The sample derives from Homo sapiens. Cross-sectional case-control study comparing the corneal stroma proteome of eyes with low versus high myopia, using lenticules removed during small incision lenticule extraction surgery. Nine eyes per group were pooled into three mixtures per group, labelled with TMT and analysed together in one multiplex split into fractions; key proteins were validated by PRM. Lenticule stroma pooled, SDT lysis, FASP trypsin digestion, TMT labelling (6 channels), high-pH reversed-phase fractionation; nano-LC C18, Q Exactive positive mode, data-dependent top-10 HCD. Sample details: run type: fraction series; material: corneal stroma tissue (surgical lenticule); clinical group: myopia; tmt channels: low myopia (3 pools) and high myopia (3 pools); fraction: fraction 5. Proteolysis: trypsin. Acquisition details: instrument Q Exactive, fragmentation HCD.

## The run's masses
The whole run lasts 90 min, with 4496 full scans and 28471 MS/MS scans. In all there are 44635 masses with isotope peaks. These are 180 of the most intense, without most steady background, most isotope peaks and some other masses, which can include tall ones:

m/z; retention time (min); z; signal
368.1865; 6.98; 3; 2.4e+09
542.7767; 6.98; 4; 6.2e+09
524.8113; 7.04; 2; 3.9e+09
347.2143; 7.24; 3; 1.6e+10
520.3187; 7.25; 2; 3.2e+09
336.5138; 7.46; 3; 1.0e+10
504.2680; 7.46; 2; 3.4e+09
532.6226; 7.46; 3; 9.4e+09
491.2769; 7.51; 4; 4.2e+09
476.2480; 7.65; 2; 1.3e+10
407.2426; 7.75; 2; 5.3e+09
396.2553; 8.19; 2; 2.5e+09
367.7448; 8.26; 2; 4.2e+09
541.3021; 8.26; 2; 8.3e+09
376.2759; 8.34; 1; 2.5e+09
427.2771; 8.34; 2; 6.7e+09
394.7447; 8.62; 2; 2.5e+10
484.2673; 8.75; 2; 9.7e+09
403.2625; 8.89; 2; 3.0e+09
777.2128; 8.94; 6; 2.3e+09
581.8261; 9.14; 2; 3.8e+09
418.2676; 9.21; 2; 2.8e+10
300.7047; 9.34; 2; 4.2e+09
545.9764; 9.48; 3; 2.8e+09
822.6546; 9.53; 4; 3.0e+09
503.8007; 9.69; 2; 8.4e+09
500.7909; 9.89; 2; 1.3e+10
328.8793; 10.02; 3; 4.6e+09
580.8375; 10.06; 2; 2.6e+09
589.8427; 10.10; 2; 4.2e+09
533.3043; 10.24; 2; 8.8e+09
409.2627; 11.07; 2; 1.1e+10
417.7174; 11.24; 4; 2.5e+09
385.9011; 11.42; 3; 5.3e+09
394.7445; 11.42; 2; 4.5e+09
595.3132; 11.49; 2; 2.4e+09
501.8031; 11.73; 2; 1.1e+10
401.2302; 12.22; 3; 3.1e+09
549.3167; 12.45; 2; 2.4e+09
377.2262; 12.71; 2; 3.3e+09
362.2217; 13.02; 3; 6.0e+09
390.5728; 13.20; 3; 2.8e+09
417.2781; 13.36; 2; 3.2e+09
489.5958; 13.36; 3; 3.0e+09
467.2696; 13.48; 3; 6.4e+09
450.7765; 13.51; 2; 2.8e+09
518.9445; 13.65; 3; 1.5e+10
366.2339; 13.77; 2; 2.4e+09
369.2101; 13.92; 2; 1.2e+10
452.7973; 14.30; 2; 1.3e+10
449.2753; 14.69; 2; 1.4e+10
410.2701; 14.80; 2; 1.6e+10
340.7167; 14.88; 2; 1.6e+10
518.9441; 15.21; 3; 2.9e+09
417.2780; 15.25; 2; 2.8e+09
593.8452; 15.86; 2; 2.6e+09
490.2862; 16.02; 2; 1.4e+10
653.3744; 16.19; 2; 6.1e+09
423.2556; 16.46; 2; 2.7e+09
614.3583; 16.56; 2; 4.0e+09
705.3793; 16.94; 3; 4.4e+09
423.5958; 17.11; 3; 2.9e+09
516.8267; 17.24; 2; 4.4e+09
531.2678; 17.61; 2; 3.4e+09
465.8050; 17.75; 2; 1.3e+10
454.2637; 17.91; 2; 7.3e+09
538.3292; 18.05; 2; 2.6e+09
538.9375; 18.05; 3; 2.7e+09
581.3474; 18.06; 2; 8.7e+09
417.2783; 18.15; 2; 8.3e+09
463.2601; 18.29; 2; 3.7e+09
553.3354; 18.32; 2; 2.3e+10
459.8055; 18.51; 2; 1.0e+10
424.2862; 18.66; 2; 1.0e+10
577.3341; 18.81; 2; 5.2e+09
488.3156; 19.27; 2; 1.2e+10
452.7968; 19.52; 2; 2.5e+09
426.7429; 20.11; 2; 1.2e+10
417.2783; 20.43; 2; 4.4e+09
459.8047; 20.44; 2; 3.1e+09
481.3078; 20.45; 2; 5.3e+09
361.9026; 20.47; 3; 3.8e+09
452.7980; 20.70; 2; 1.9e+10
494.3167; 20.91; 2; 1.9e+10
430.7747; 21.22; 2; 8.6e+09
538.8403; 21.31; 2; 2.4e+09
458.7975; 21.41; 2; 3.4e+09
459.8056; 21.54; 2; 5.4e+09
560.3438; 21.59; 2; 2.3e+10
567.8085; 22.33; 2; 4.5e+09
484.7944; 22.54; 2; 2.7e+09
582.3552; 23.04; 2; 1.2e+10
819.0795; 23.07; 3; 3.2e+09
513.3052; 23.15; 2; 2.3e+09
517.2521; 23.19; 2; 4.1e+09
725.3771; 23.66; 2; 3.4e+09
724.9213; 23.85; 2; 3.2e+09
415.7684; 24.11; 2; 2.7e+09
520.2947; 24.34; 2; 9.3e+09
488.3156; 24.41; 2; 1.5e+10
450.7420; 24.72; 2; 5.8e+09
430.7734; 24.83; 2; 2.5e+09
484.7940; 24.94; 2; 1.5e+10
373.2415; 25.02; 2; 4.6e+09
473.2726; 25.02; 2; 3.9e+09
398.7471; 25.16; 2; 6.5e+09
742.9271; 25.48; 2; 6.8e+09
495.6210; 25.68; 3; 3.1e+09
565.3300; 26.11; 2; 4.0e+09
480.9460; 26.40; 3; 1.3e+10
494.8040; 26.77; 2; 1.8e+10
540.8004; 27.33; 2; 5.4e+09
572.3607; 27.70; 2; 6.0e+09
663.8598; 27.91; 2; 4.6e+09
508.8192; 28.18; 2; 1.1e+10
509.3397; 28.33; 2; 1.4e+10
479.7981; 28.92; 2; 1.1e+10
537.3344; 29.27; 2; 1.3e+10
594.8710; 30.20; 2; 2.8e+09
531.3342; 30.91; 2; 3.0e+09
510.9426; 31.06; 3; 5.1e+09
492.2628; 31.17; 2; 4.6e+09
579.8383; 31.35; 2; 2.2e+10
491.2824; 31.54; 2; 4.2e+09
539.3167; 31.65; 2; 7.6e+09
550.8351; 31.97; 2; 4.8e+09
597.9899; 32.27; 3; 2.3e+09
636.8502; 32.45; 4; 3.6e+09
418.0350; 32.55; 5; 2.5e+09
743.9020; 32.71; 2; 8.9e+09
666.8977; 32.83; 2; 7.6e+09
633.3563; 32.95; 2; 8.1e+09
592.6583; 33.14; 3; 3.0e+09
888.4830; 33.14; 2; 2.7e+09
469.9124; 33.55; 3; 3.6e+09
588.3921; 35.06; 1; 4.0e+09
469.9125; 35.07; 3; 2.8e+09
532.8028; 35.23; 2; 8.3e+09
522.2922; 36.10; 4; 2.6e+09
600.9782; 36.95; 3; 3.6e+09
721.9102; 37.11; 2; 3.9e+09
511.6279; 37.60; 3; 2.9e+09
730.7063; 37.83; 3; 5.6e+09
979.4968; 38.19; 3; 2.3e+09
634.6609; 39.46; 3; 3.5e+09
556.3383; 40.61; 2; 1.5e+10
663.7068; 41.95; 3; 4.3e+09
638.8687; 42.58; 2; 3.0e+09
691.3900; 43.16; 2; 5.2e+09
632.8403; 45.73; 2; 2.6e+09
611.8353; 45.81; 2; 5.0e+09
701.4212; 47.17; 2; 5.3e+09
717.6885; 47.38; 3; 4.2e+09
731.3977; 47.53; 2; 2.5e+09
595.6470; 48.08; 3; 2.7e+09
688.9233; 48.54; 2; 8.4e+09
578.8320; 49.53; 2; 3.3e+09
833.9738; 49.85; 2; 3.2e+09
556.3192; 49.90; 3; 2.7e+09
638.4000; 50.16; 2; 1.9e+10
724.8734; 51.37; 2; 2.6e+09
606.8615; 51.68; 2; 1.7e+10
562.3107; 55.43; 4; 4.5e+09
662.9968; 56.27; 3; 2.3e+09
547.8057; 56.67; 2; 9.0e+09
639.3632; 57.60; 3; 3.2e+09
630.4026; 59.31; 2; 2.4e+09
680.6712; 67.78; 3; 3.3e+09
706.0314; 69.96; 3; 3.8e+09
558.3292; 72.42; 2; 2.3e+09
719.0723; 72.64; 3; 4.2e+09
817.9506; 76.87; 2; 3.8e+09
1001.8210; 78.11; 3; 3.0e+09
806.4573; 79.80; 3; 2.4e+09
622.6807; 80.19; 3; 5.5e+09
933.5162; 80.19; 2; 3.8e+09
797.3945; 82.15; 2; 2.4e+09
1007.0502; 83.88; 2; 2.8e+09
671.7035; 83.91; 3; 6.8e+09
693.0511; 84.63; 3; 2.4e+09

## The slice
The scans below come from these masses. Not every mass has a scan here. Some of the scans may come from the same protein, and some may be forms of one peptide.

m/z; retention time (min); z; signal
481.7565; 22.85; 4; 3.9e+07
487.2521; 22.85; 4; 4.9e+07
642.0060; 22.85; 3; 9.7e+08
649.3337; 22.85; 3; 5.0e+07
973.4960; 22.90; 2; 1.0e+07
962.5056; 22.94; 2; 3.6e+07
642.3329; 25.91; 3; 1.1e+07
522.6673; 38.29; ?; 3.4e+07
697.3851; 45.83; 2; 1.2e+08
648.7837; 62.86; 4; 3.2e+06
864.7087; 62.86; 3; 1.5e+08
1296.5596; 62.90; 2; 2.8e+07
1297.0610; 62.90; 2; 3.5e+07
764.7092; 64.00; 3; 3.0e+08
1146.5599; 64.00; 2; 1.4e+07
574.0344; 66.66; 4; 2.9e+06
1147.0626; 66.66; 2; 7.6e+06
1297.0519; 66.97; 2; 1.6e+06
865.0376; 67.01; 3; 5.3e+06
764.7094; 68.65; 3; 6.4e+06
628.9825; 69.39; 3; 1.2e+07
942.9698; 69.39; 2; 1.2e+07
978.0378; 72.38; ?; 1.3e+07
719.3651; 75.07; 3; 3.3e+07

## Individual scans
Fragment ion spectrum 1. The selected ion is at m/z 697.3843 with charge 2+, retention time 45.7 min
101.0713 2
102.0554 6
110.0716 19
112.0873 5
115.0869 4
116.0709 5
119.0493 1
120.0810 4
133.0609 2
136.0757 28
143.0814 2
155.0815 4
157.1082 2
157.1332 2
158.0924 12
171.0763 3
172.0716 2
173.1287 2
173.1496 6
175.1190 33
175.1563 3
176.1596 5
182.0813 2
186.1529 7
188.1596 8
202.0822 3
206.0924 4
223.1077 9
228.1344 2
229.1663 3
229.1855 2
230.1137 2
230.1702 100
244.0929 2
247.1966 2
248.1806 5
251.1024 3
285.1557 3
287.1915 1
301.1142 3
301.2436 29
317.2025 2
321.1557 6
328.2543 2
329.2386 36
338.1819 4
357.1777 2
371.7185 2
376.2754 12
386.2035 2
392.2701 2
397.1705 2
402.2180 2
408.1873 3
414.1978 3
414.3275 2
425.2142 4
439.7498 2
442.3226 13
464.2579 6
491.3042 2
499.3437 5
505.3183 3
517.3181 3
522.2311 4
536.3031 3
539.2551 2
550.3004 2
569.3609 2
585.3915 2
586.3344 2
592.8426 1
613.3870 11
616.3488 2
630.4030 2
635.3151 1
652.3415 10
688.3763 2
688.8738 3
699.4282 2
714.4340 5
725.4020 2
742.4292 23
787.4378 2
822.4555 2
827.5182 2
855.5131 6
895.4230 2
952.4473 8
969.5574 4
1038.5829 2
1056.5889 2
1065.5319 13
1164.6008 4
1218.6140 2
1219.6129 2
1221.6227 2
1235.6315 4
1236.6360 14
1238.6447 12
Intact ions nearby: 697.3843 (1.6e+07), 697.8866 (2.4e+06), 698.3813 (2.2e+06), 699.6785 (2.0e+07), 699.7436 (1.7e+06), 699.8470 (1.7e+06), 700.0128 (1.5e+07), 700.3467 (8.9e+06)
Assignments:
175.12 → y1
338.18 → y2
425.21 → y3
539.26 → y4
652.34 → y5
895.42 → y7
952.45 → y8
1065.53 → y9
329.24 → b1
442.32 → b2
499.34 → b3
613.39 → b4
742.43 → b5
855.51 → b6
969.56 → b7
1056.59 → b8
157.11 → y1-18
158.09 → y1-17
321.16 → y2-17
408.19 → y3-17
522.23 → y4-17
635.32 → y5-17
725.40 → b5-17
1038.58 → b8-18
301.24 → a1
414.33 → a2
585.39 → a4
714.43 → a5
827.52 → a6
688.38 → precursor-18^2+
688.87 → precursor-17^2+
172.07 → internal-GN
202.08 → internal-NS
223.11 → internal-SY-28
228.13 → internal-LN
244.09 → internal-NE
251.10 → internal-SY
285.16 → internal-LGN
301.11 → internal-GNE
357.18 → internal-NEL
414.20 → internal-LGNE
102.06 → Imm-E
112.09 → Imm-R-17
136.08 → Imm-Y
230.17 → intact tag
Proposed peptide: [+229.1629]-VLGNELNSYR
Probability: 99%

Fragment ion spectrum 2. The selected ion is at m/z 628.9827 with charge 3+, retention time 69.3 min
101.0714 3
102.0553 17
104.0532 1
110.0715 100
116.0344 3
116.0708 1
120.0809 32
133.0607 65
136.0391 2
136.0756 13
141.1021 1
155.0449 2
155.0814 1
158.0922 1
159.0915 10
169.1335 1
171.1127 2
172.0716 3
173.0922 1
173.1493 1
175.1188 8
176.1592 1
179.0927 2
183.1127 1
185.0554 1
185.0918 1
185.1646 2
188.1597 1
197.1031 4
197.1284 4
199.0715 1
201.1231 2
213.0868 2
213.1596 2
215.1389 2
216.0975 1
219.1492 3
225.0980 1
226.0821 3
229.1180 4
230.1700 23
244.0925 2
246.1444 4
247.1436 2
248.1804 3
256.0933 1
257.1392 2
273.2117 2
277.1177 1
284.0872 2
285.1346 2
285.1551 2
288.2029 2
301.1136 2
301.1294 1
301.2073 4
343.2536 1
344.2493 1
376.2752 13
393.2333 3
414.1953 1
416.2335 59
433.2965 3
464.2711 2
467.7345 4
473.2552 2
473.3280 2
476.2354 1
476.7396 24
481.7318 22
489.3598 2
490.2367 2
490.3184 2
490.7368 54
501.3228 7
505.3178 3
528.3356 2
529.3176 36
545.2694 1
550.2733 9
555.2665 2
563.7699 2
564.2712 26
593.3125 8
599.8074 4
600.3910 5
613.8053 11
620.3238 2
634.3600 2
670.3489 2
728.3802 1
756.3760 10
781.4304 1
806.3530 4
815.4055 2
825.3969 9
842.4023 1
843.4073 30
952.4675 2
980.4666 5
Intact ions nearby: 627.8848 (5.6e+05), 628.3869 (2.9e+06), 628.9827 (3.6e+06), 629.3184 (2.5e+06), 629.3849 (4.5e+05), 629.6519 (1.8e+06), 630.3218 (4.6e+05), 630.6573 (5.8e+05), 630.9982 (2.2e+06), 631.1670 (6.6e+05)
Assignments:
133.06 → y1
246.14 → y2
393.23 → b1
464.27 → b2
593.31 → b3
756.38 → b4
843.41 → b5
980.47 → b6
490.74 → b6^2+
564.27 → b7^2+
613.81 → b8^2+
670.35 → b9^2+
116.03 → y1-17
229.12 → y2-17
825.40 → b5-18
481.73 → b6-18^2+
555.27 → b7-18^2+
728.38 → a4
952.47 → a6
171.11 → internal-LG
172.07 → internal-GN
185.16 → internal-VL-28
197.10 → internal-SH-28
213.16 → internal-VL
216.10 → internal-NE-28
219.15 → internal-FV-28
225.10 → internal-SH
226.08 → internal-NE-18
244.09 → internal-NE
247.14 → internal-FV
257.14 → internal-HF-28
285.13 → internal-HF
285.16 → internal-LGN
301.11 → internal-GNE
414.20 → internal-LGNE
102.06 → Imm-E
110.07 → Imm-H
120.08 → Imm-F
136.08 → Imm-Y
230.17 → intact tag
Proposed peptide: [+229.1629]-YAEYSHFVLGNELN
Probability: 99%

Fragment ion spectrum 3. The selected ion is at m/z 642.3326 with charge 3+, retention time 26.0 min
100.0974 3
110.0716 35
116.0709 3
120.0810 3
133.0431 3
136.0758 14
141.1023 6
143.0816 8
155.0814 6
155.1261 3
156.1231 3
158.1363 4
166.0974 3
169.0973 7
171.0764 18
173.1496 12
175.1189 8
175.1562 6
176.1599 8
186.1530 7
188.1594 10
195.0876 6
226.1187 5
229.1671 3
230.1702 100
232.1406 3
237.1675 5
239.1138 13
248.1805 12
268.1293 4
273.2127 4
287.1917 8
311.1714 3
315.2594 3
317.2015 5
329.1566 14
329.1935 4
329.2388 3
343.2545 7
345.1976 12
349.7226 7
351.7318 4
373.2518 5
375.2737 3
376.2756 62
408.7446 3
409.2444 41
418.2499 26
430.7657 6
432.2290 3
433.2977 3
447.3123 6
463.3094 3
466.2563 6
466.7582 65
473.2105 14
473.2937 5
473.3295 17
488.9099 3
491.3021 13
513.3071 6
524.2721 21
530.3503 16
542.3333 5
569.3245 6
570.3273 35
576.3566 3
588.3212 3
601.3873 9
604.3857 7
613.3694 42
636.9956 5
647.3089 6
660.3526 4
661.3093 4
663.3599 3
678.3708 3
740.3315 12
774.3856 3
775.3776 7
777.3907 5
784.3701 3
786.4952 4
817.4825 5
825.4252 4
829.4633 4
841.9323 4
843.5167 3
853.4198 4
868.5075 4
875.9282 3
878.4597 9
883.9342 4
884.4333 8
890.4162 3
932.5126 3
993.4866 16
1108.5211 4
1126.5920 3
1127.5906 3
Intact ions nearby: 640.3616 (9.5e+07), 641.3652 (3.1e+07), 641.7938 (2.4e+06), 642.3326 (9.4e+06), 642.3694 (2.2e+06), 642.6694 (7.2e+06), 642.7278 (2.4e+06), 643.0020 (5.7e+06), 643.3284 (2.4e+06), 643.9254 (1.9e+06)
Assignments:
376.28 → y1
491.30 → y2
604.39 → y3
878.46 → y5
993.49 → y6
1108.52 → y7
345.20 → b1
351.73 → b2^2+
817.48 → b3
409.24 → b3^2+
932.51 → b4
466.76 → b4^2+
524.27 → b5^2+
661.31 → b7^2+
473.29 → y2-18
317.20 → a1
588.32 → internal-K[+229.1629]DN[+0.9840]
133.04 → Imm-C(cam)
230.17 → intact tag
Proposed peptide: [+229.1629]-DK[+229.1629]DN[+0.9840]DNC[+57.0215]LDK[+229.1629]
Probability: 99%

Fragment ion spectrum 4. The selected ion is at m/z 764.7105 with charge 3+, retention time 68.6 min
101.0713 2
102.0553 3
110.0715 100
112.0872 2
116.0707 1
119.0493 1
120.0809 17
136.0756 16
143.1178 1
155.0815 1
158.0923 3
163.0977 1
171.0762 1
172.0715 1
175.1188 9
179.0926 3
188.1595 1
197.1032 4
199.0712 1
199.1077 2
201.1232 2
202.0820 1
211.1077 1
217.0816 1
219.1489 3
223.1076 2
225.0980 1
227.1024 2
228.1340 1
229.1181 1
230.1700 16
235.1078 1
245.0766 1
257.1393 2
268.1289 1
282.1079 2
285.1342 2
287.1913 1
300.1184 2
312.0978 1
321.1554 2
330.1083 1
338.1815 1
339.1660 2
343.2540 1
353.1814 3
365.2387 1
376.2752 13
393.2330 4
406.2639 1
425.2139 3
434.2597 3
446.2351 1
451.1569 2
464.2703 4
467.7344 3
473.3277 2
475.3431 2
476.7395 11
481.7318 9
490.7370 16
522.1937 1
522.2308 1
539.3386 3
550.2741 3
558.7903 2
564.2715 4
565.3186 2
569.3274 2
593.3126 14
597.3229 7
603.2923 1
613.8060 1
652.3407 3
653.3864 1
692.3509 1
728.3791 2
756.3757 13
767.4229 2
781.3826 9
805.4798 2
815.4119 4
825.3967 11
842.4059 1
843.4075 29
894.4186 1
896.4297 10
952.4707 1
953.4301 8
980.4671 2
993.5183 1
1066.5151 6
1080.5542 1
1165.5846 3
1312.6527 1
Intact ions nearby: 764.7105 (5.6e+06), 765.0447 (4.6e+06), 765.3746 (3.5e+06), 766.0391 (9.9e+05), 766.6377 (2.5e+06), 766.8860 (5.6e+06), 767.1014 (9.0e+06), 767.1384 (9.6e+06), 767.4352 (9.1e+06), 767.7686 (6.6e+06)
Against scan 2, the neutral mass is about 407.18 Da heavier. Recurring here: scan 2's b2, b3, b4, b5, b6, b6^2+, b7^2+ and b8^2+.
Assignments:
175.12 → y1
338.18 → y2
425.21 → y3
652.34 → y5
781.38 → y6
953.43 → y8
1066.52 → y9
1165.58 → y10
1312.65 → y11
393.23 → b1
464.27 → b2
593.31 → b3
756.38 → b4
843.41 → b5
980.47 → b6
490.74 → b6^2+
564.27 → b7^2+
613.81 → b8^2+
158.09 → y1-17
321.16 → y2-17
522.23 → y4-17
825.40 → b5-18
481.73 → b6-18^2+
365.24 → a1
565.32 → a3
728.38 → a4
815.41 → a5
952.47 → a6
197.10 → internal-SH-28
202.08 → internal-NS
217.08 → internal-N[+0.9840]E-28
225.10 → internal-SH
228.13 → internal-LN
245.08 → internal-N[+0.9840]E
257.14 → internal-HF-28
285.13 → internal-HF
102.06 → Imm-E
110.07 → Imm-H
112.09 → Imm-R-17
120.08 → Imm-F
136.08 → Imm-Y
230.17 → intact tag
Proposed peptide: [+229.1629]-YAEYSHFVLGN[+0.9840]ELNSYR
Probability: 98%

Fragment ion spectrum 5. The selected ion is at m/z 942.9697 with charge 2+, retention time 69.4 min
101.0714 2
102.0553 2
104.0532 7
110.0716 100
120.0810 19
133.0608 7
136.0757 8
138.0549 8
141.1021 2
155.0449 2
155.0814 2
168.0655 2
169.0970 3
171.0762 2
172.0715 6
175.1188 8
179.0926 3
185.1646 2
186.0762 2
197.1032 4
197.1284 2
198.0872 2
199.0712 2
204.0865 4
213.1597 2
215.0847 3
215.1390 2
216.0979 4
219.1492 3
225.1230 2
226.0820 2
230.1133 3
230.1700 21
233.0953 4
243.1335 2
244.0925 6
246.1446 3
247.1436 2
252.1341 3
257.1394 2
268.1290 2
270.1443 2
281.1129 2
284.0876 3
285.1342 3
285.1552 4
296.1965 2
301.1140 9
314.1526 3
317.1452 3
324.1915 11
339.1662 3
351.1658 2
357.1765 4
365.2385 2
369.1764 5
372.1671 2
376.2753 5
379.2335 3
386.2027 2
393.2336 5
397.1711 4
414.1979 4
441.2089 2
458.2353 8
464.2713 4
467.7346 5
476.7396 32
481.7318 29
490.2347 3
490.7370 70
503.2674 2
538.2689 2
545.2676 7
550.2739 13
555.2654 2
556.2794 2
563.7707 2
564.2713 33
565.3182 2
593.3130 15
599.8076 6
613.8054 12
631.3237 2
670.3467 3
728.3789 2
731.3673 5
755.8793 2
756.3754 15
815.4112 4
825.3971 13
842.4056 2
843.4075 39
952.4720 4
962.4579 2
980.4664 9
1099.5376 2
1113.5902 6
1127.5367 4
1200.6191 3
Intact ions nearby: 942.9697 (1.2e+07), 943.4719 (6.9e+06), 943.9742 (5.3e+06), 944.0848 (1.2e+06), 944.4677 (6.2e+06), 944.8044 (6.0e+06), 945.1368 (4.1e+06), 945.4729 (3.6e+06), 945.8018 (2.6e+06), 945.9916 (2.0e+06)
The same neutral mass as scan 2, at another charge and at about the same time. Shared peaks include scan 2's b4, b5, b6, b7^2+, b8^2+, b9^2+, y1 and y2.
Assignments:
133.06 → y1
246.14 → y2
393.23 → b1
464.27 → b2
593.31 → b3
756.38 → b4
843.41 → b5
980.47 → b6
1127.54 → b7
564.27 → b7^2+
613.81 → b8^2+
670.35 → b9^2+
755.88 → b11^2+
357.18 → y3-18
556.28 → y10-18^2+
825.40 → b5-18
962.46 → b6-18
555.27 → b7-18^2+
365.24 → a1
565.32 → a3
728.38 → a4
815.41 → a5
952.47 → a6
1099.54 → a7
172.07 → internal-GN
185.16 → internal-VL-28
213.16 → internal-VL
215.14 → internal-EL-28
216.10 → internal-NE-28
219.15 → internal-FV-28
225.12 → internal-EL-18
226.08 → internal-NE-18
243.13 → internal-EL
244.09 → internal-NE
247.14 → internal-FV
257.14 → internal-HF-28
285.13 → internal-HF
285.16 → internal-LGN
301.11 → internal-GNE
372.17 → internal-SHF
414.20 → internal-LGNE
102.06 → Imm-E
110.07 → Imm-H
120.08 → Imm-F
136.08 → Imm-Y
230.17 → intact tag
Proposed peptide: [+229.1629]-YAEYSHFVLGNELN
Probability: 99%

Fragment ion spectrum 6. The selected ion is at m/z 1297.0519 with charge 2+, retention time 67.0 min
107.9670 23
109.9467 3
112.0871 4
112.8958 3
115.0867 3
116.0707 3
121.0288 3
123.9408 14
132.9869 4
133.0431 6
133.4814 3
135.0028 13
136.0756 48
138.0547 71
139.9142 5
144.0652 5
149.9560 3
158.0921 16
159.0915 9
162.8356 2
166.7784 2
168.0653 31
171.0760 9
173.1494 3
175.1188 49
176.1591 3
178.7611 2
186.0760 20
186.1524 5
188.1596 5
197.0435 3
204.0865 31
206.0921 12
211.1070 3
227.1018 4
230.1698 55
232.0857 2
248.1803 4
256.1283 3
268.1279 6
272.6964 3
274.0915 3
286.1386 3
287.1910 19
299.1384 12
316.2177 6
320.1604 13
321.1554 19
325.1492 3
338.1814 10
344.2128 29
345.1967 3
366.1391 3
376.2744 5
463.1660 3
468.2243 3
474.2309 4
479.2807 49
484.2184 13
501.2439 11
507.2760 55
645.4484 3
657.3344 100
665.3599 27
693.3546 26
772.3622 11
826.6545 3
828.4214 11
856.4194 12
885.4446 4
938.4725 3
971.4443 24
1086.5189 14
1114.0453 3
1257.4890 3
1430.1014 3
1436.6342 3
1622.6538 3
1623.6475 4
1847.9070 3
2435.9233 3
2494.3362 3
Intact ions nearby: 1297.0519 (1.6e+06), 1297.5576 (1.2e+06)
Assignments:
175.12 → y1
338.18 → y2
501.24 → y3
657.33 → y5
772.36 → y6
885.44 → y7
1086.52 → y9
1622.65 → y13
287.19 → b1
344.21 → b2
507.28 → b3
693.35 → b4
856.42 → b5
971.44 → b6
158.09 → y1-17
321.16 → y2-17
484.22 → y3-17
316.22 → a2
479.28 → a3
665.36 → a4
828.42 → a5
286.14 → internal-LN[+0.9840]G
320.16 → internal-GVY
112.09 → Imm-R-17
133.04 → Imm-C(cam)
136.08 → Imm-Y
159.09 → Imm-W
230.17 → intact tag
1623.65 → y13 M+1
Proposed peptide: [+229.1629]-GGYWYN[+0.9840]C[+57.0215]C[+57.0215]TDSNLN[+0.9840]GVYYR
Probability: 99%

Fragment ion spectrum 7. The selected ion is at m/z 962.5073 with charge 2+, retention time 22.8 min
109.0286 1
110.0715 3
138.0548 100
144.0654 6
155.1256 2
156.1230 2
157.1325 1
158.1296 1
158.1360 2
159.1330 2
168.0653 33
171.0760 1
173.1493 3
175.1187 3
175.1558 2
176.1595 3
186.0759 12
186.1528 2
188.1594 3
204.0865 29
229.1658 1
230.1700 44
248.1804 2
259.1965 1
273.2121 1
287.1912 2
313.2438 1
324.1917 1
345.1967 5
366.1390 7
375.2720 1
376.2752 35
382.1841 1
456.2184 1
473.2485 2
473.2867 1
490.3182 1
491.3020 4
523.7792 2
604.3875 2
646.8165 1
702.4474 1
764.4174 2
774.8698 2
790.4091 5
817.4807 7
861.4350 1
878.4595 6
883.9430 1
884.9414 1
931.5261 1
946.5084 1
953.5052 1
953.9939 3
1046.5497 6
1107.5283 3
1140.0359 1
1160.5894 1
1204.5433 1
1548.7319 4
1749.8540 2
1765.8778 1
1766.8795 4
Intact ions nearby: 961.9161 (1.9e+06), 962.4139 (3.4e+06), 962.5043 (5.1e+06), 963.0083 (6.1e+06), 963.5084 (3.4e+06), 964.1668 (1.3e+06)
Compared with scan 3, this peptide measures about 0.98 Da lighter. Shared peaks include scan 3's b1, b3, y1, y2, y3 and y5. Shifted by that mass, divided by the ion's charge: that scan's b4 to 931.53, b5^2+ to 523.78, y7 to 1107.53.
Assignments:
376.28 → y1
491.30 → y2
604.39 → y3
764.42 → y4
878.46 → y5
1107.53 → y7
790.41 → y9^2+
345.20 → b1
702.45 → b2
817.48 → b3
931.53 → b4
1046.55 → b5
523.78 → b5^2+
1160.59 → b6
1548.73 → b9
774.87 → b9^2+
473.29 → y2-18
861.44 → y5-17
1204.54 → y8-18
953.51 → precursor-18^2+
953.99 → precursor-17^2+
230.17 → intact tag
Proposed peptide: [+229.1629]-DK[+229.1629]DNDNC[+57.0215]LDK[+229.1629]
Probability: 99%

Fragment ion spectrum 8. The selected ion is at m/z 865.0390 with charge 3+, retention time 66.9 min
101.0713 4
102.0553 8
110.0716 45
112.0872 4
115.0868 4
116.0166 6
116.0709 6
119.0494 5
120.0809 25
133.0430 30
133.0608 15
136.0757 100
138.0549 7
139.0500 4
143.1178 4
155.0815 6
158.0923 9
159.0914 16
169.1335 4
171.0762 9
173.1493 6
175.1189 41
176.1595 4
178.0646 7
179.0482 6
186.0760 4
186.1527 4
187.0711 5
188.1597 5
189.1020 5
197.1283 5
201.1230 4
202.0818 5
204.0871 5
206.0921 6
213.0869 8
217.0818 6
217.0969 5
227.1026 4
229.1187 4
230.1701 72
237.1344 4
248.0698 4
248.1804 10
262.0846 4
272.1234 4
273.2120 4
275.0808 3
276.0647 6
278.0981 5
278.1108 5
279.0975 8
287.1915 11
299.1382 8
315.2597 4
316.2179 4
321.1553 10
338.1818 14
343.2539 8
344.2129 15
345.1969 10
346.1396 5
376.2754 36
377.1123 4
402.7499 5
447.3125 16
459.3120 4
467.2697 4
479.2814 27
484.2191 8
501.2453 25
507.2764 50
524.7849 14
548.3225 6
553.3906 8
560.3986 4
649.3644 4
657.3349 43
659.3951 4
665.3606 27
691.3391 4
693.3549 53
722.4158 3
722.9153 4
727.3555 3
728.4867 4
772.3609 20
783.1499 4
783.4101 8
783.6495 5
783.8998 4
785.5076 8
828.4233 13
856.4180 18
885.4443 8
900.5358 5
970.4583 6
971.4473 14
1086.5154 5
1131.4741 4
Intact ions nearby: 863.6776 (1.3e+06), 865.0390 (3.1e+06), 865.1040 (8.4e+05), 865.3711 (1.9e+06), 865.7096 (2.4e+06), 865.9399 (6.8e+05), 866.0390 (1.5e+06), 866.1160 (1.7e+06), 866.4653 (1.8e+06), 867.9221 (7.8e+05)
The same neutral mass as scan 6, at another charge and at about the same time. The peaks in common include that scan's b6, y1, y2, y3, y5, y6, y7 and y9.
Assignments:
175.12 → y1
338.18 → y2
501.25 → y3
657.33 → y5
772.36 → y6
885.44 → y7
1086.52 → y9
287.19 → b1
344.21 → b2
507.28 → b3
693.35 → b4
856.42 → b5
971.45 → b6
1131.47 → b7
158.09 → y1-17
321.16 → y2-17
484.22 → y3-17
316.22 → a2
479.28 → a3
665.36 → a4
828.42 → a5
201.12 → internal-LN[+0.9840]-28
202.08 → internal-SN
217.08 → internal-TD
229.12 → internal-LN[+0.9840]
248.07 → internal-N[+0.9840]C[+57.0215]-28
262.08 → internal-C[+57.0215]T
272.12 → internal-N[+0.9840]GV
276.06 → internal-N[+0.9840]C[+57.0215]
279.10 → internal-YN[+0.9840]
377.11 → internal-C[+57.0215]TD
112.09 → Imm-R-17
133.04 → Imm-C(cam)
136.08 → Imm-Y
159.09 → Imm-W
230.17 → intact tag
Proposed peptide: [+229.1629]-GGYWYN[+0.9840]C[+57.0215]C[+57.0215]TDSNLN[+0.9840]GVYYR
Probability: 98%

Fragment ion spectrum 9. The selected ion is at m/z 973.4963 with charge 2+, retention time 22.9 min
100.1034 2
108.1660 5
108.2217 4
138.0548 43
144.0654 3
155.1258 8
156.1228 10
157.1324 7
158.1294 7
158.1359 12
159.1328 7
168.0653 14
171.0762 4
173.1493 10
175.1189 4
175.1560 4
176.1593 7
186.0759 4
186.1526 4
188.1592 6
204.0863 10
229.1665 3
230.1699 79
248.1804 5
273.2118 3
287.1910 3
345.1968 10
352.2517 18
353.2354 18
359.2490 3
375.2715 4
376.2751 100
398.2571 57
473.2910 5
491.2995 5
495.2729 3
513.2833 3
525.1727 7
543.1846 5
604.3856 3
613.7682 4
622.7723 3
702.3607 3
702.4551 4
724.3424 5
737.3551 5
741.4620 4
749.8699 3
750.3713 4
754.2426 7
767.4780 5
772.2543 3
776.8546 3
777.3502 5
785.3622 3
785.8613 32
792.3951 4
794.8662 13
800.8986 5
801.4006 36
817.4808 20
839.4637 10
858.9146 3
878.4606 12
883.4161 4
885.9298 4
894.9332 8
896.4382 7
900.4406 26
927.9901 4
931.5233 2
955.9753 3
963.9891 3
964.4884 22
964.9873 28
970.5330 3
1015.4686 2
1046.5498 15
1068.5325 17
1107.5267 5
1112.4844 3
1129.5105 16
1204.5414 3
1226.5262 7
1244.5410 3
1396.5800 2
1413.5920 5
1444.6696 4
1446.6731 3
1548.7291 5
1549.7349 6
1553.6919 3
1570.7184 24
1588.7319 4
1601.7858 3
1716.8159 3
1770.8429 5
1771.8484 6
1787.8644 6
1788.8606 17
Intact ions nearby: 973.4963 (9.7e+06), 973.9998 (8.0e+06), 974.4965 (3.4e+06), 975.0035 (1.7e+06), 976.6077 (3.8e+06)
Compared with scan 7, this peptide measures about 21.98 Da heavier. Shared peaks include that scan's b1, b2, b3, b4, b5 and y1. Moved by the same mass, divided by the ion's charge: scan 7's b9 to 1570.72, b9^2+ to 785.86, y2 to 513.28, y5 to 900.44, y7 to 1129.51.
Assignments:
376.28 → y1
513.28 → y2
900.44 → y5
1015.47 → y6
1129.51 → y7
1244.54 → y8
622.77 → y8^2+
1601.79 → y9
801.40 → y9^2+
345.20 → b1
702.46 → b2
817.48 → b3
931.52 → b4
1046.55 → b5
1570.72 → b9
785.86 → b9^2+
359.25 → y1-17
495.27 → y2-18
883.42 → y5-17
1112.48 → y7-17
1226.53 → y8-18
613.77 → y8-18^2+
792.40 → y9-18^2+
1553.69 → b9-17
776.85 → b9-18^2+
777.35 → b9-17^2+
964.49 → precursor-18^2+
964.99 → precursor-17^2+
525.17 → internal-NC[+57.0215]LD[+21.9819]
702.36 → internal-K[+229.1629]DND
230.17 → intact tag
Proposed peptide: [+229.1629]-DK[+229.1629]DNDNC[+57.0215]LDK[+229.1629] with a sodium ion in place of a proton (+21.982 Da); the site is not settled
Probability: 90%

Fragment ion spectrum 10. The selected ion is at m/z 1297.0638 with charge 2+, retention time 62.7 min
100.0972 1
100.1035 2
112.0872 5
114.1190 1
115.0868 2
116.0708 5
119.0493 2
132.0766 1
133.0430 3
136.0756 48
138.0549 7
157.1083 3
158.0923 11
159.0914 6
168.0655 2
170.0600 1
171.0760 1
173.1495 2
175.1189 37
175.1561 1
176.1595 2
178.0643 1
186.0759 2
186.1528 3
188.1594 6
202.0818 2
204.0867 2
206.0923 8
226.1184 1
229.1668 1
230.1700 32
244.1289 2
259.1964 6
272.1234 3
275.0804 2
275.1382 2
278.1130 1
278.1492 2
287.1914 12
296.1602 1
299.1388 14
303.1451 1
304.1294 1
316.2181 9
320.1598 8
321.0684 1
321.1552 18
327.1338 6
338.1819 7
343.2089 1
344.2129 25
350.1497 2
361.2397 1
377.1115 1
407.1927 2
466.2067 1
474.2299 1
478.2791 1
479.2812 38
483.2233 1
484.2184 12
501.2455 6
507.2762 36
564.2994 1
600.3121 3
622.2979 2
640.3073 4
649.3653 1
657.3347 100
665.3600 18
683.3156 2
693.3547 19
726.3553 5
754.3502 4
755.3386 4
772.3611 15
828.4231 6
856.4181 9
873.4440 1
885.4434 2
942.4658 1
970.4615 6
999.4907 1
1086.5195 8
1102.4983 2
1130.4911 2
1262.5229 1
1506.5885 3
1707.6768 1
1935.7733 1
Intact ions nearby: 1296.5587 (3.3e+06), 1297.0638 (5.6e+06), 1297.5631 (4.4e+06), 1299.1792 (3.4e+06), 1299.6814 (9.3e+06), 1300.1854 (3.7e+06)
Assignments:
175.12 → y1
338.18 → y2
501.25 → y3
600.31 → y4
657.33 → y5
772.36 → y6
885.44 → y7
999.49 → y8
1086.52 → y9
287.19 → b1
344.21 → b2
507.28 → b3
693.35 → b4
856.42 → b5
970.46 → b6
1130.49 → b7
1506.59 → b10
1707.68 → b12
1935.77 → b14
157.11 → y1-18
158.09 → y1-17
321.16 → y2-17
484.22 → y3-17
640.31 → y5-17
755.34 → y6-17
259.20 → a1
316.22 → a2
479.28 → a3
665.36 → a4
828.42 → a5
942.47 → a6
1102.50 → a7
202.08 → internal-SN
272.12 → internal-N[+0.9840]GV
275.08 → internal-NC[+57.0215]
278.11 → internal-YN
299.14 → internal-YY-28
320.16 → internal-GVY
321.07 → internal-C[+57.0215]C[+57.0215]
327.13 → internal-YY
350.15 → internal-YW
377.11 → internal-C[+57.0215]TD
483.22 → internal-GVYY
112.09 → Imm-R-17
133.04 → Imm-C(cam)
136.08 → Imm-Y
159.09 → Imm-W
230.17 → intact tag
Proposed peptide: [+229.1629]-GGYWYNC[+57.0215]C[+57.0215]TDSNLN[+0.9840]GVYYR selected as M+1
Probability: 90%

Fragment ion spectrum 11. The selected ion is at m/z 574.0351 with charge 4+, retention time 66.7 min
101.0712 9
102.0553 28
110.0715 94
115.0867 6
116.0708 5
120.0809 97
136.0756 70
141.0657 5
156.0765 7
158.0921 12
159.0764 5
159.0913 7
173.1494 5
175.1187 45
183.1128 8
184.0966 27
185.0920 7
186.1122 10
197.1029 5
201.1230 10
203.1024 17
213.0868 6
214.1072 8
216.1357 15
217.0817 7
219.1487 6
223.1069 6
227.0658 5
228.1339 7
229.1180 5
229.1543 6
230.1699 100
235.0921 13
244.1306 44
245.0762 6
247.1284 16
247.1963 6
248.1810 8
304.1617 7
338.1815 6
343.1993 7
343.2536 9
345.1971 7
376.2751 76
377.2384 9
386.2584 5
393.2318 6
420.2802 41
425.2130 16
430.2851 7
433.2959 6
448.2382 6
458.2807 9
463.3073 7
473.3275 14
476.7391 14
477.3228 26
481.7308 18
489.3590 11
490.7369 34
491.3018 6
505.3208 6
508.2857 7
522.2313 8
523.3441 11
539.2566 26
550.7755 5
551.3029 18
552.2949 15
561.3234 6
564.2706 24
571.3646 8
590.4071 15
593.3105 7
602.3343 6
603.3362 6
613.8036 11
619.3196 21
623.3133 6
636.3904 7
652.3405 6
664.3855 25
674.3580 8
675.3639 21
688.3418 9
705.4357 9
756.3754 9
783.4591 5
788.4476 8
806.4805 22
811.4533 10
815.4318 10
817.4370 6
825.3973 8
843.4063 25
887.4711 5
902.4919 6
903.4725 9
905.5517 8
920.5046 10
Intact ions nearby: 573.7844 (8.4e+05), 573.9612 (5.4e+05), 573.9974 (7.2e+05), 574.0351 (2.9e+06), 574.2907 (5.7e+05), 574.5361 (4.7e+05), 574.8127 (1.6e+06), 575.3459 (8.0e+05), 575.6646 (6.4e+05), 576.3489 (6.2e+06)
Assignments:
175.12 → y1
338.18 → y2
425.21 → y3
539.26 → y4
652.34 → y5
393.23 → b1
593.31 → b3
756.38 → b4
843.41 → b5
490.74 → b6^2+
564.27 → b7^2+
613.80 → b8^2+
158.09 → y1-17
522.23 → y4-17
825.40 → b5-18
481.73 → b6-18^2+
102.06 → Imm-E
110.07 → Imm-H
120.08 → Imm-F
136.08 → Imm-Y
230.17 → intact tag
Proposed peptide: [+229.1629]-YAEYSHFVLGN[+0.9840]ELNSYR selected as M+1
Probability: 85%
Not ruled out: [+229.1629]-YAEYSHFVLGNELNSYR selected as M+2, 5%

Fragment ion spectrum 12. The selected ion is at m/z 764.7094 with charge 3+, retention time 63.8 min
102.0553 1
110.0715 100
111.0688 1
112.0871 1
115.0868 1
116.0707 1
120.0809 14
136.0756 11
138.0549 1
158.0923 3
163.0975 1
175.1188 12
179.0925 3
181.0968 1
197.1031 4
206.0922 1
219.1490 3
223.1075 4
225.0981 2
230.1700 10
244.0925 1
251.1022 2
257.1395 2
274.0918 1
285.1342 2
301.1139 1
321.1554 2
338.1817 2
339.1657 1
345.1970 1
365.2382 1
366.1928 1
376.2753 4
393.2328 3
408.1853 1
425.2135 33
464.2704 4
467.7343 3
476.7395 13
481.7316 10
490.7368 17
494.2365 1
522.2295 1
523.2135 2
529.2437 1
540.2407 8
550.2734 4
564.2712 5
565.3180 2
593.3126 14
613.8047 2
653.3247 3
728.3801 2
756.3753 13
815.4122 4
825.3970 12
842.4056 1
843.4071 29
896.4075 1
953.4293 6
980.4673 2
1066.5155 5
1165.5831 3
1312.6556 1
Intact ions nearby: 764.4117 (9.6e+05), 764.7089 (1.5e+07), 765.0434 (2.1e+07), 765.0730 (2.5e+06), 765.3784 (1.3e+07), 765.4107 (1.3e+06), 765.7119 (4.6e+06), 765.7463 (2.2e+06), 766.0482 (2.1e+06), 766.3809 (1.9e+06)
Same precursor as scan 4, but 5 min earlier. A modification may sit on another residue here, which would move the fragments between the two sites. Shared peaks include scan 4's b8^2+, y1, y2, y3, y8, y9, y10 and y11.
Assignments:
175.12 → y1
338.18 → y2
425.21 → y3
540.24 → y4
653.32 → y5
896.41 → y7
953.43 → y8
1066.52 → y9
1165.58 → y10
1312.66 → y11
393.23 → b1
464.27 → b2
593.31 → b3
756.38 → b4
843.41 → b5
980.47 → b6
490.74 → b6^2+
564.27 → b7^2+
613.80 → b8^2+
158.09 → y1-17
321.16 → y2-17
408.19 → y3-17
522.23 → y4-18
523.21 → y4-17
825.40 → b5-18
481.73 → b6-18^2+
365.24 → a1
565.32 → a3
728.38 → a4
815.41 → a5
197.10 → internal-SH-28
223.11 → internal-YS-28
225.10 → internal-SH
244.09 → internal-NE
251.10 → internal-YS
257.14 → internal-HF-28
285.13 → internal-HF
301.11 → internal-GNE
102.06 → Imm-E
110.07 → Imm-H
112.09 → Imm-R-17
120.08 → Imm-F
136.08 → Imm-Y
230.17 → intact tag
Proposed peptide: [+229.1629]-YAEYSHFVLGNELN[+0.9840]SYR
Probability: 99%

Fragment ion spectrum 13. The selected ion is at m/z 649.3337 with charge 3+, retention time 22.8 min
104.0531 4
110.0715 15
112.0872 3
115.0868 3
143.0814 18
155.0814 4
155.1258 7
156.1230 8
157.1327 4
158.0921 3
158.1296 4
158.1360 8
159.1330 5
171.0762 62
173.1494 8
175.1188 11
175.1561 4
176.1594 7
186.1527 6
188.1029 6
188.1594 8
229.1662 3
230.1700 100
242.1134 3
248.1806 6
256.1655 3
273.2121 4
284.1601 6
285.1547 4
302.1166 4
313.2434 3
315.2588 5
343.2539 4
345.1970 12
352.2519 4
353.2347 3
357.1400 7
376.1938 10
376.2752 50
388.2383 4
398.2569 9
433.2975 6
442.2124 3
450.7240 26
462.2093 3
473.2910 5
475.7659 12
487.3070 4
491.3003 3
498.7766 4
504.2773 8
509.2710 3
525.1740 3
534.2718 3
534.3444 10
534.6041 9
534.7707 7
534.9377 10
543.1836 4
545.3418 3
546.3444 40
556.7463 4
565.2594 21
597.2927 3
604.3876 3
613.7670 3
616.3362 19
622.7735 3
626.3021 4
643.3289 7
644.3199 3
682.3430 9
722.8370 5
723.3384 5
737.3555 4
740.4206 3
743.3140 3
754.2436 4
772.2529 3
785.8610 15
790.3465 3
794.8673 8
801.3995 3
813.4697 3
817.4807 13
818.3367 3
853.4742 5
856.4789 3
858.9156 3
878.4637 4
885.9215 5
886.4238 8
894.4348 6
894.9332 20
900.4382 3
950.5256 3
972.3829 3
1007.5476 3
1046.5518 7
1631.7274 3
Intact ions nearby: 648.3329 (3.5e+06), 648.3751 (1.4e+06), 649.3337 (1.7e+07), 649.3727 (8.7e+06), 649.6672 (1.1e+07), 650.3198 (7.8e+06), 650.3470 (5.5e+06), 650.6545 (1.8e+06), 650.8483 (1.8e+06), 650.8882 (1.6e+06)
The same neutral mass as scan 9, in a different charge state and at about the same time. A modification may sit on another residue here, which would move the fragments between the two sites. Recurring here: that scan's b1, b3, b9^2+, y1, y8^2+ and y9^2+.
Assignments:
376.28 → y1
491.30 → y2
604.39 → y3
878.46 → y5
565.26 → y7^2+
622.77 → y8^2+
801.40 → y9^2+
534.60 → y9^3+
345.20 → b1
817.48 → b3
534.77 → b5^2+
785.86 → b9^2+
473.29 → y2-18
556.75 → y7-17^2+
613.77 → y8-18^2+
643.33 → precursor-18^3+
230.17 → intact tag
534.94 → y9^3+ M+1
Proposed peptide: [+229.1629]-DK[+229.1629]DNDNC[+57.0215]LDK[+229.1629] plus a sodium ion in place of a proton (+21.982 Da), site not determined
Probability: 90%

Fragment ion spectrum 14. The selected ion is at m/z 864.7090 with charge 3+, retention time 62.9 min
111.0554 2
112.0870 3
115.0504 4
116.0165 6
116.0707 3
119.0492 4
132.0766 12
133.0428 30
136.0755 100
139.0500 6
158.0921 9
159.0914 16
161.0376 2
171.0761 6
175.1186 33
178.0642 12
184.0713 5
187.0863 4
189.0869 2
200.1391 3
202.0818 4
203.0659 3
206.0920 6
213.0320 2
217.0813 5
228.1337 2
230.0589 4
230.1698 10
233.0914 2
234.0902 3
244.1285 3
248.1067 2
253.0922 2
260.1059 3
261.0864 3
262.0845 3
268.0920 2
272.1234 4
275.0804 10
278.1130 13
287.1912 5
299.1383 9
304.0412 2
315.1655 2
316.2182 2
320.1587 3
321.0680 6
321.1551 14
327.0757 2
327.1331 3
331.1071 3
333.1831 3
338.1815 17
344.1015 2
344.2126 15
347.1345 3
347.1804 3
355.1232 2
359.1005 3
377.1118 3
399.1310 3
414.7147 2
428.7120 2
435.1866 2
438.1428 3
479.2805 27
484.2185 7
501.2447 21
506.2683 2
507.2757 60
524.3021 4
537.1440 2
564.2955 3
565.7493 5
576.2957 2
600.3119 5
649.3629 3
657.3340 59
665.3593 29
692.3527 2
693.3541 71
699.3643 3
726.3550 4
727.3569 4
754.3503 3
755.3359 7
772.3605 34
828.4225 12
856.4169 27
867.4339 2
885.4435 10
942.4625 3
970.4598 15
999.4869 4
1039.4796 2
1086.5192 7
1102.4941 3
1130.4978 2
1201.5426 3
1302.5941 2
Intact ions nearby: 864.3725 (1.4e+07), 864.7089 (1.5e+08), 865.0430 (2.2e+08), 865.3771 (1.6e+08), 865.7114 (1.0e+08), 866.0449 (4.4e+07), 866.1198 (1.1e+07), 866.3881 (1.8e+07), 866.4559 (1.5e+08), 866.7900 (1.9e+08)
Against scan 6, this peptide measures about 0.98 Da lighter. Recurring here: scan 6's b5, y1, y2, y3, y5, y6, y7 and y9. Moved by the same mass: that scan's b6 to 970.46.
Assignments:
175.12 → y1
338.18 → y2
501.24 → y3
600.31 → y4
657.33 → y5
772.36 → y6
885.44 → y7
999.49 → y8
1086.52 → y9
1201.54 → y10
1302.59 → y11
287.19 → b1
344.21 → b2
507.28 → b3
693.35 → b4
856.42 → b5
970.46 → b6
1130.50 → b7
158.09 → y1-17
321.16 → y2-17
484.22 → y3-17
755.34 → y6-17
316.22 → a2
479.28 → a3
665.36 → a4
828.42 → a5
942.46 → a6
1102.49 → a7
184.07 → internal-SN-18
189.09 → internal-TD-28
200.14 → internal-NL-28
202.08 → internal-SN
203.07 → internal-DS
217.08 → internal-TD
228.13 → internal-NL
234.09 → internal-C[+57.0215]T-28
262.08 → internal-C[+57.0215]T
272.12 → internal-N[+0.9840]GV
275.08 → internal-NC[+57.0215]
278.11 → internal-YN
299.14 → internal-YY-28
315.17 → internal-SNL
320.16 → internal-GVY
321.07 → internal-C[+57.0215]C[+57.0215]
327.13 → internal-YY
359.10 → internal-C[+57.0215]TD-18
377.11 → internal-C[+57.0215]TD
435.19 → internal-N[+0.9840]GVY
438.14 → internal-YNC[+57.0215]
537.14 → internal-C[+57.0215]C[+57.0215]TD
112.09 → Imm-R-17
133.04 → Imm-C(cam)
136.08 → Imm-Y
159.09 → Imm-W
230.17 → intact tag
Proposed peptide: [+229.1629]-GGYWYNC[+57.0215]C[+57.0215]TDSNLN[+0.9840]GVYYR
Probability: 99%

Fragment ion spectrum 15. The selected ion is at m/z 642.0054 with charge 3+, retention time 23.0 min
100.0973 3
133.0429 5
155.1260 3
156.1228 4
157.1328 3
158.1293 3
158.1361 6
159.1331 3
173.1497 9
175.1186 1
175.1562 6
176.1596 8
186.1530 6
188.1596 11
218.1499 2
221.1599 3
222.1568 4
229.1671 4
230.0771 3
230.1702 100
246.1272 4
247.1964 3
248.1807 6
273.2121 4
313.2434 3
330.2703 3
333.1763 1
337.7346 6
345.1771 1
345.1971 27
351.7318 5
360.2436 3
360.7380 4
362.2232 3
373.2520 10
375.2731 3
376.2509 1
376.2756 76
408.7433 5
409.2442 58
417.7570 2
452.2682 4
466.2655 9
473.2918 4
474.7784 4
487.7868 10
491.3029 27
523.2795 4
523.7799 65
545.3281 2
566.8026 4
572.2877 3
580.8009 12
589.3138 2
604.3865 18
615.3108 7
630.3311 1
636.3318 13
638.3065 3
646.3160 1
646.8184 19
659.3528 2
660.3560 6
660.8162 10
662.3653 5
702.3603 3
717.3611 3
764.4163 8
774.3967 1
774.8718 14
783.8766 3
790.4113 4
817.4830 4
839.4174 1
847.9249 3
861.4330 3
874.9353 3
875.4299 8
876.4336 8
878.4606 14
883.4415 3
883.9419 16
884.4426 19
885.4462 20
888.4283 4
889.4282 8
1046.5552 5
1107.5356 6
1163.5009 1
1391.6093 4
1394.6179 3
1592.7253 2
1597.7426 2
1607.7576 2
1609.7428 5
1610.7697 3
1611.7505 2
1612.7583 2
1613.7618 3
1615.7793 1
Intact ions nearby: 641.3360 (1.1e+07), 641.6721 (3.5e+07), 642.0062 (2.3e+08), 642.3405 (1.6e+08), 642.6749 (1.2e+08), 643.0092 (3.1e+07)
Same neutral mass as scan 7, at another charge and at about the same time. Shared peaks include that scan's b9^2+, y1, y2, y3, y4, y5, y7 and y9^2+.
Assignments:
376.28 → y1
491.30 → y2
604.39 → y3
764.42 → y4
878.46 → y5
1107.54 → y7
790.41 → y9^2+
345.20 → b1
351.73 → b2^2+
817.48 → b3
409.24 → b3^2+
466.27 → b4^2+
1046.56 → b5
523.78 → b5^2+
580.80 → b6^2+
660.82 → b7^2+
717.36 → b8^2+
774.87 → b9^2+
473.29 → y2-18
861.43 → y5-17
572.29 → b6-17^2+
636.33 → precursor-17^3+
230.08 → internal-DN
702.36 → internal-K[+229.1629]DND
133.04 → Imm-C(cam)
230.17 → intact tag
Proposed peptide: [+229.1629]-DK[+229.1629]DNDNC[+57.0215]LDK[+229.1629]
Probability: 99%

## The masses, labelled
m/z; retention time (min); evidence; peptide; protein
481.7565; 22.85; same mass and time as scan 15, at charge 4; [+229.1629]-DK[+229.1629]DNDNC[+57.0215]LDK[+229.1629]; ANGPTL7
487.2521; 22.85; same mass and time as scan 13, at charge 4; [+229.1629]-DK[+229.1629]DNDNC[+57.0215]LDK[+229.1629] plus a sodium ion in place of a proton (+21.982 Da), site not determined; ANGPTL7
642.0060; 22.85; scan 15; [+229.1629]-DK[+229.1629]DNDNC[+57.0215]LDK[+229.1629]; ANGPTL7
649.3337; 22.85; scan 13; [+229.1629]-DK[+229.1629]DNDNC[+57.0215]LDK[+229.1629] with a sodium ion in place of a proton (+21.982 Da); the site is not settled; ANGPTL7
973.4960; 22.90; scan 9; [+229.1629]-DK[+229.1629]DNDNC[+57.0215]LDK[+229.1629] with a sodium ion in place of a proton (+21.982 Da) (unlocalised); ANGPTL7
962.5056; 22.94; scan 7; [+229.1629]-DK[+229.1629]DNDNC[+57.0215]LDK[+229.1629]; ANGPTL7
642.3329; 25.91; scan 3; [+229.1629]-DK[+229.1629]DN[+0.9840]DNC[+57.0215]LDK[+229.1629]; ANGPTL7
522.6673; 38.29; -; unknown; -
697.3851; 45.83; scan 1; [+229.1629]-VLGNELNSYR; ANGPTL7
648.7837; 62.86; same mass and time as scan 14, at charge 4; [+229.1629]-GGYWYNC[+57.0215]C[+57.0215]TDSNLN[+0.9840]GVYYR; ANGPTL7
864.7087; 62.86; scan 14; [+229.1629]-GGYWYNC[+57.0215]C[+57.0215]TDSNLN[+0.9840]GVYYR; ANGPTL7
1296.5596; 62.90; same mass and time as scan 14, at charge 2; [+229.1629]-GGYWYNC[+57.0215]C[+57.0215]TDSNLN[+0.9840]GVYYR; ANGPTL7
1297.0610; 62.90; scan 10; [+229.1629]-GGYWYNC[+57.0215]C[+57.0215]TDSNLN[+0.9840]GVYYR selected as M+1; ANGPTL7
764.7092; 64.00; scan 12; [+229.1629]-YAEYSHFVLGNELN[+0.9840]SYR; ANGPTL7
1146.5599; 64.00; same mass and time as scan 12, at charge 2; [+229.1629]-YAEYSHFVLGNELN[+0.9840]SYR; ANGPTL7
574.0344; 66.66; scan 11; [+229.1629]-YAEYSHFVLGN[+0.9840]ELNSYR selected as M+1; ANGPTL7
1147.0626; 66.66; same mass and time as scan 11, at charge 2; [+229.1629]-YAEYSHFVLGN[+0.9840]ELNSYR selected as M+1; ANGPTL7
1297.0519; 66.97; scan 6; [+229.1629]-GGYWYN[+0.9840]C[+57.0215]C[+57.0215]TDSNLN[+0.9840]GVYYR; ANGPTL7
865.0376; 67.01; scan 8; [+229.1629]-GGYWYN[+0.9840]C[+57.0215]C[+57.0215]TDSNLN[+0.9840]GVYYR; ANGPTL7
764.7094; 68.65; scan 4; [+229.1629]-YAEYSHFVLGN[+0.9840]ELNSYR; ANGPTL7
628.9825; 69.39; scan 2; [+229.1629]-YAEYSHFVLGNELN; ANGPTL7
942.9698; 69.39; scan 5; [+229.1629]-YAEYSHFVLGNELN; ANGPTL7
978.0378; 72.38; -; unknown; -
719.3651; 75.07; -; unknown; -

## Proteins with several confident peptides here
- Scans 1, 2, 3, 4, 5, 6, 7, 8, 9, 10, 11, 12, 13, 14 and 15: 5 peptides of Angiopoietin-related protein 7 (ANGPTL7, O43827). These scans cover residues 232-248, 275-284 and 291-309 of its 346 residues.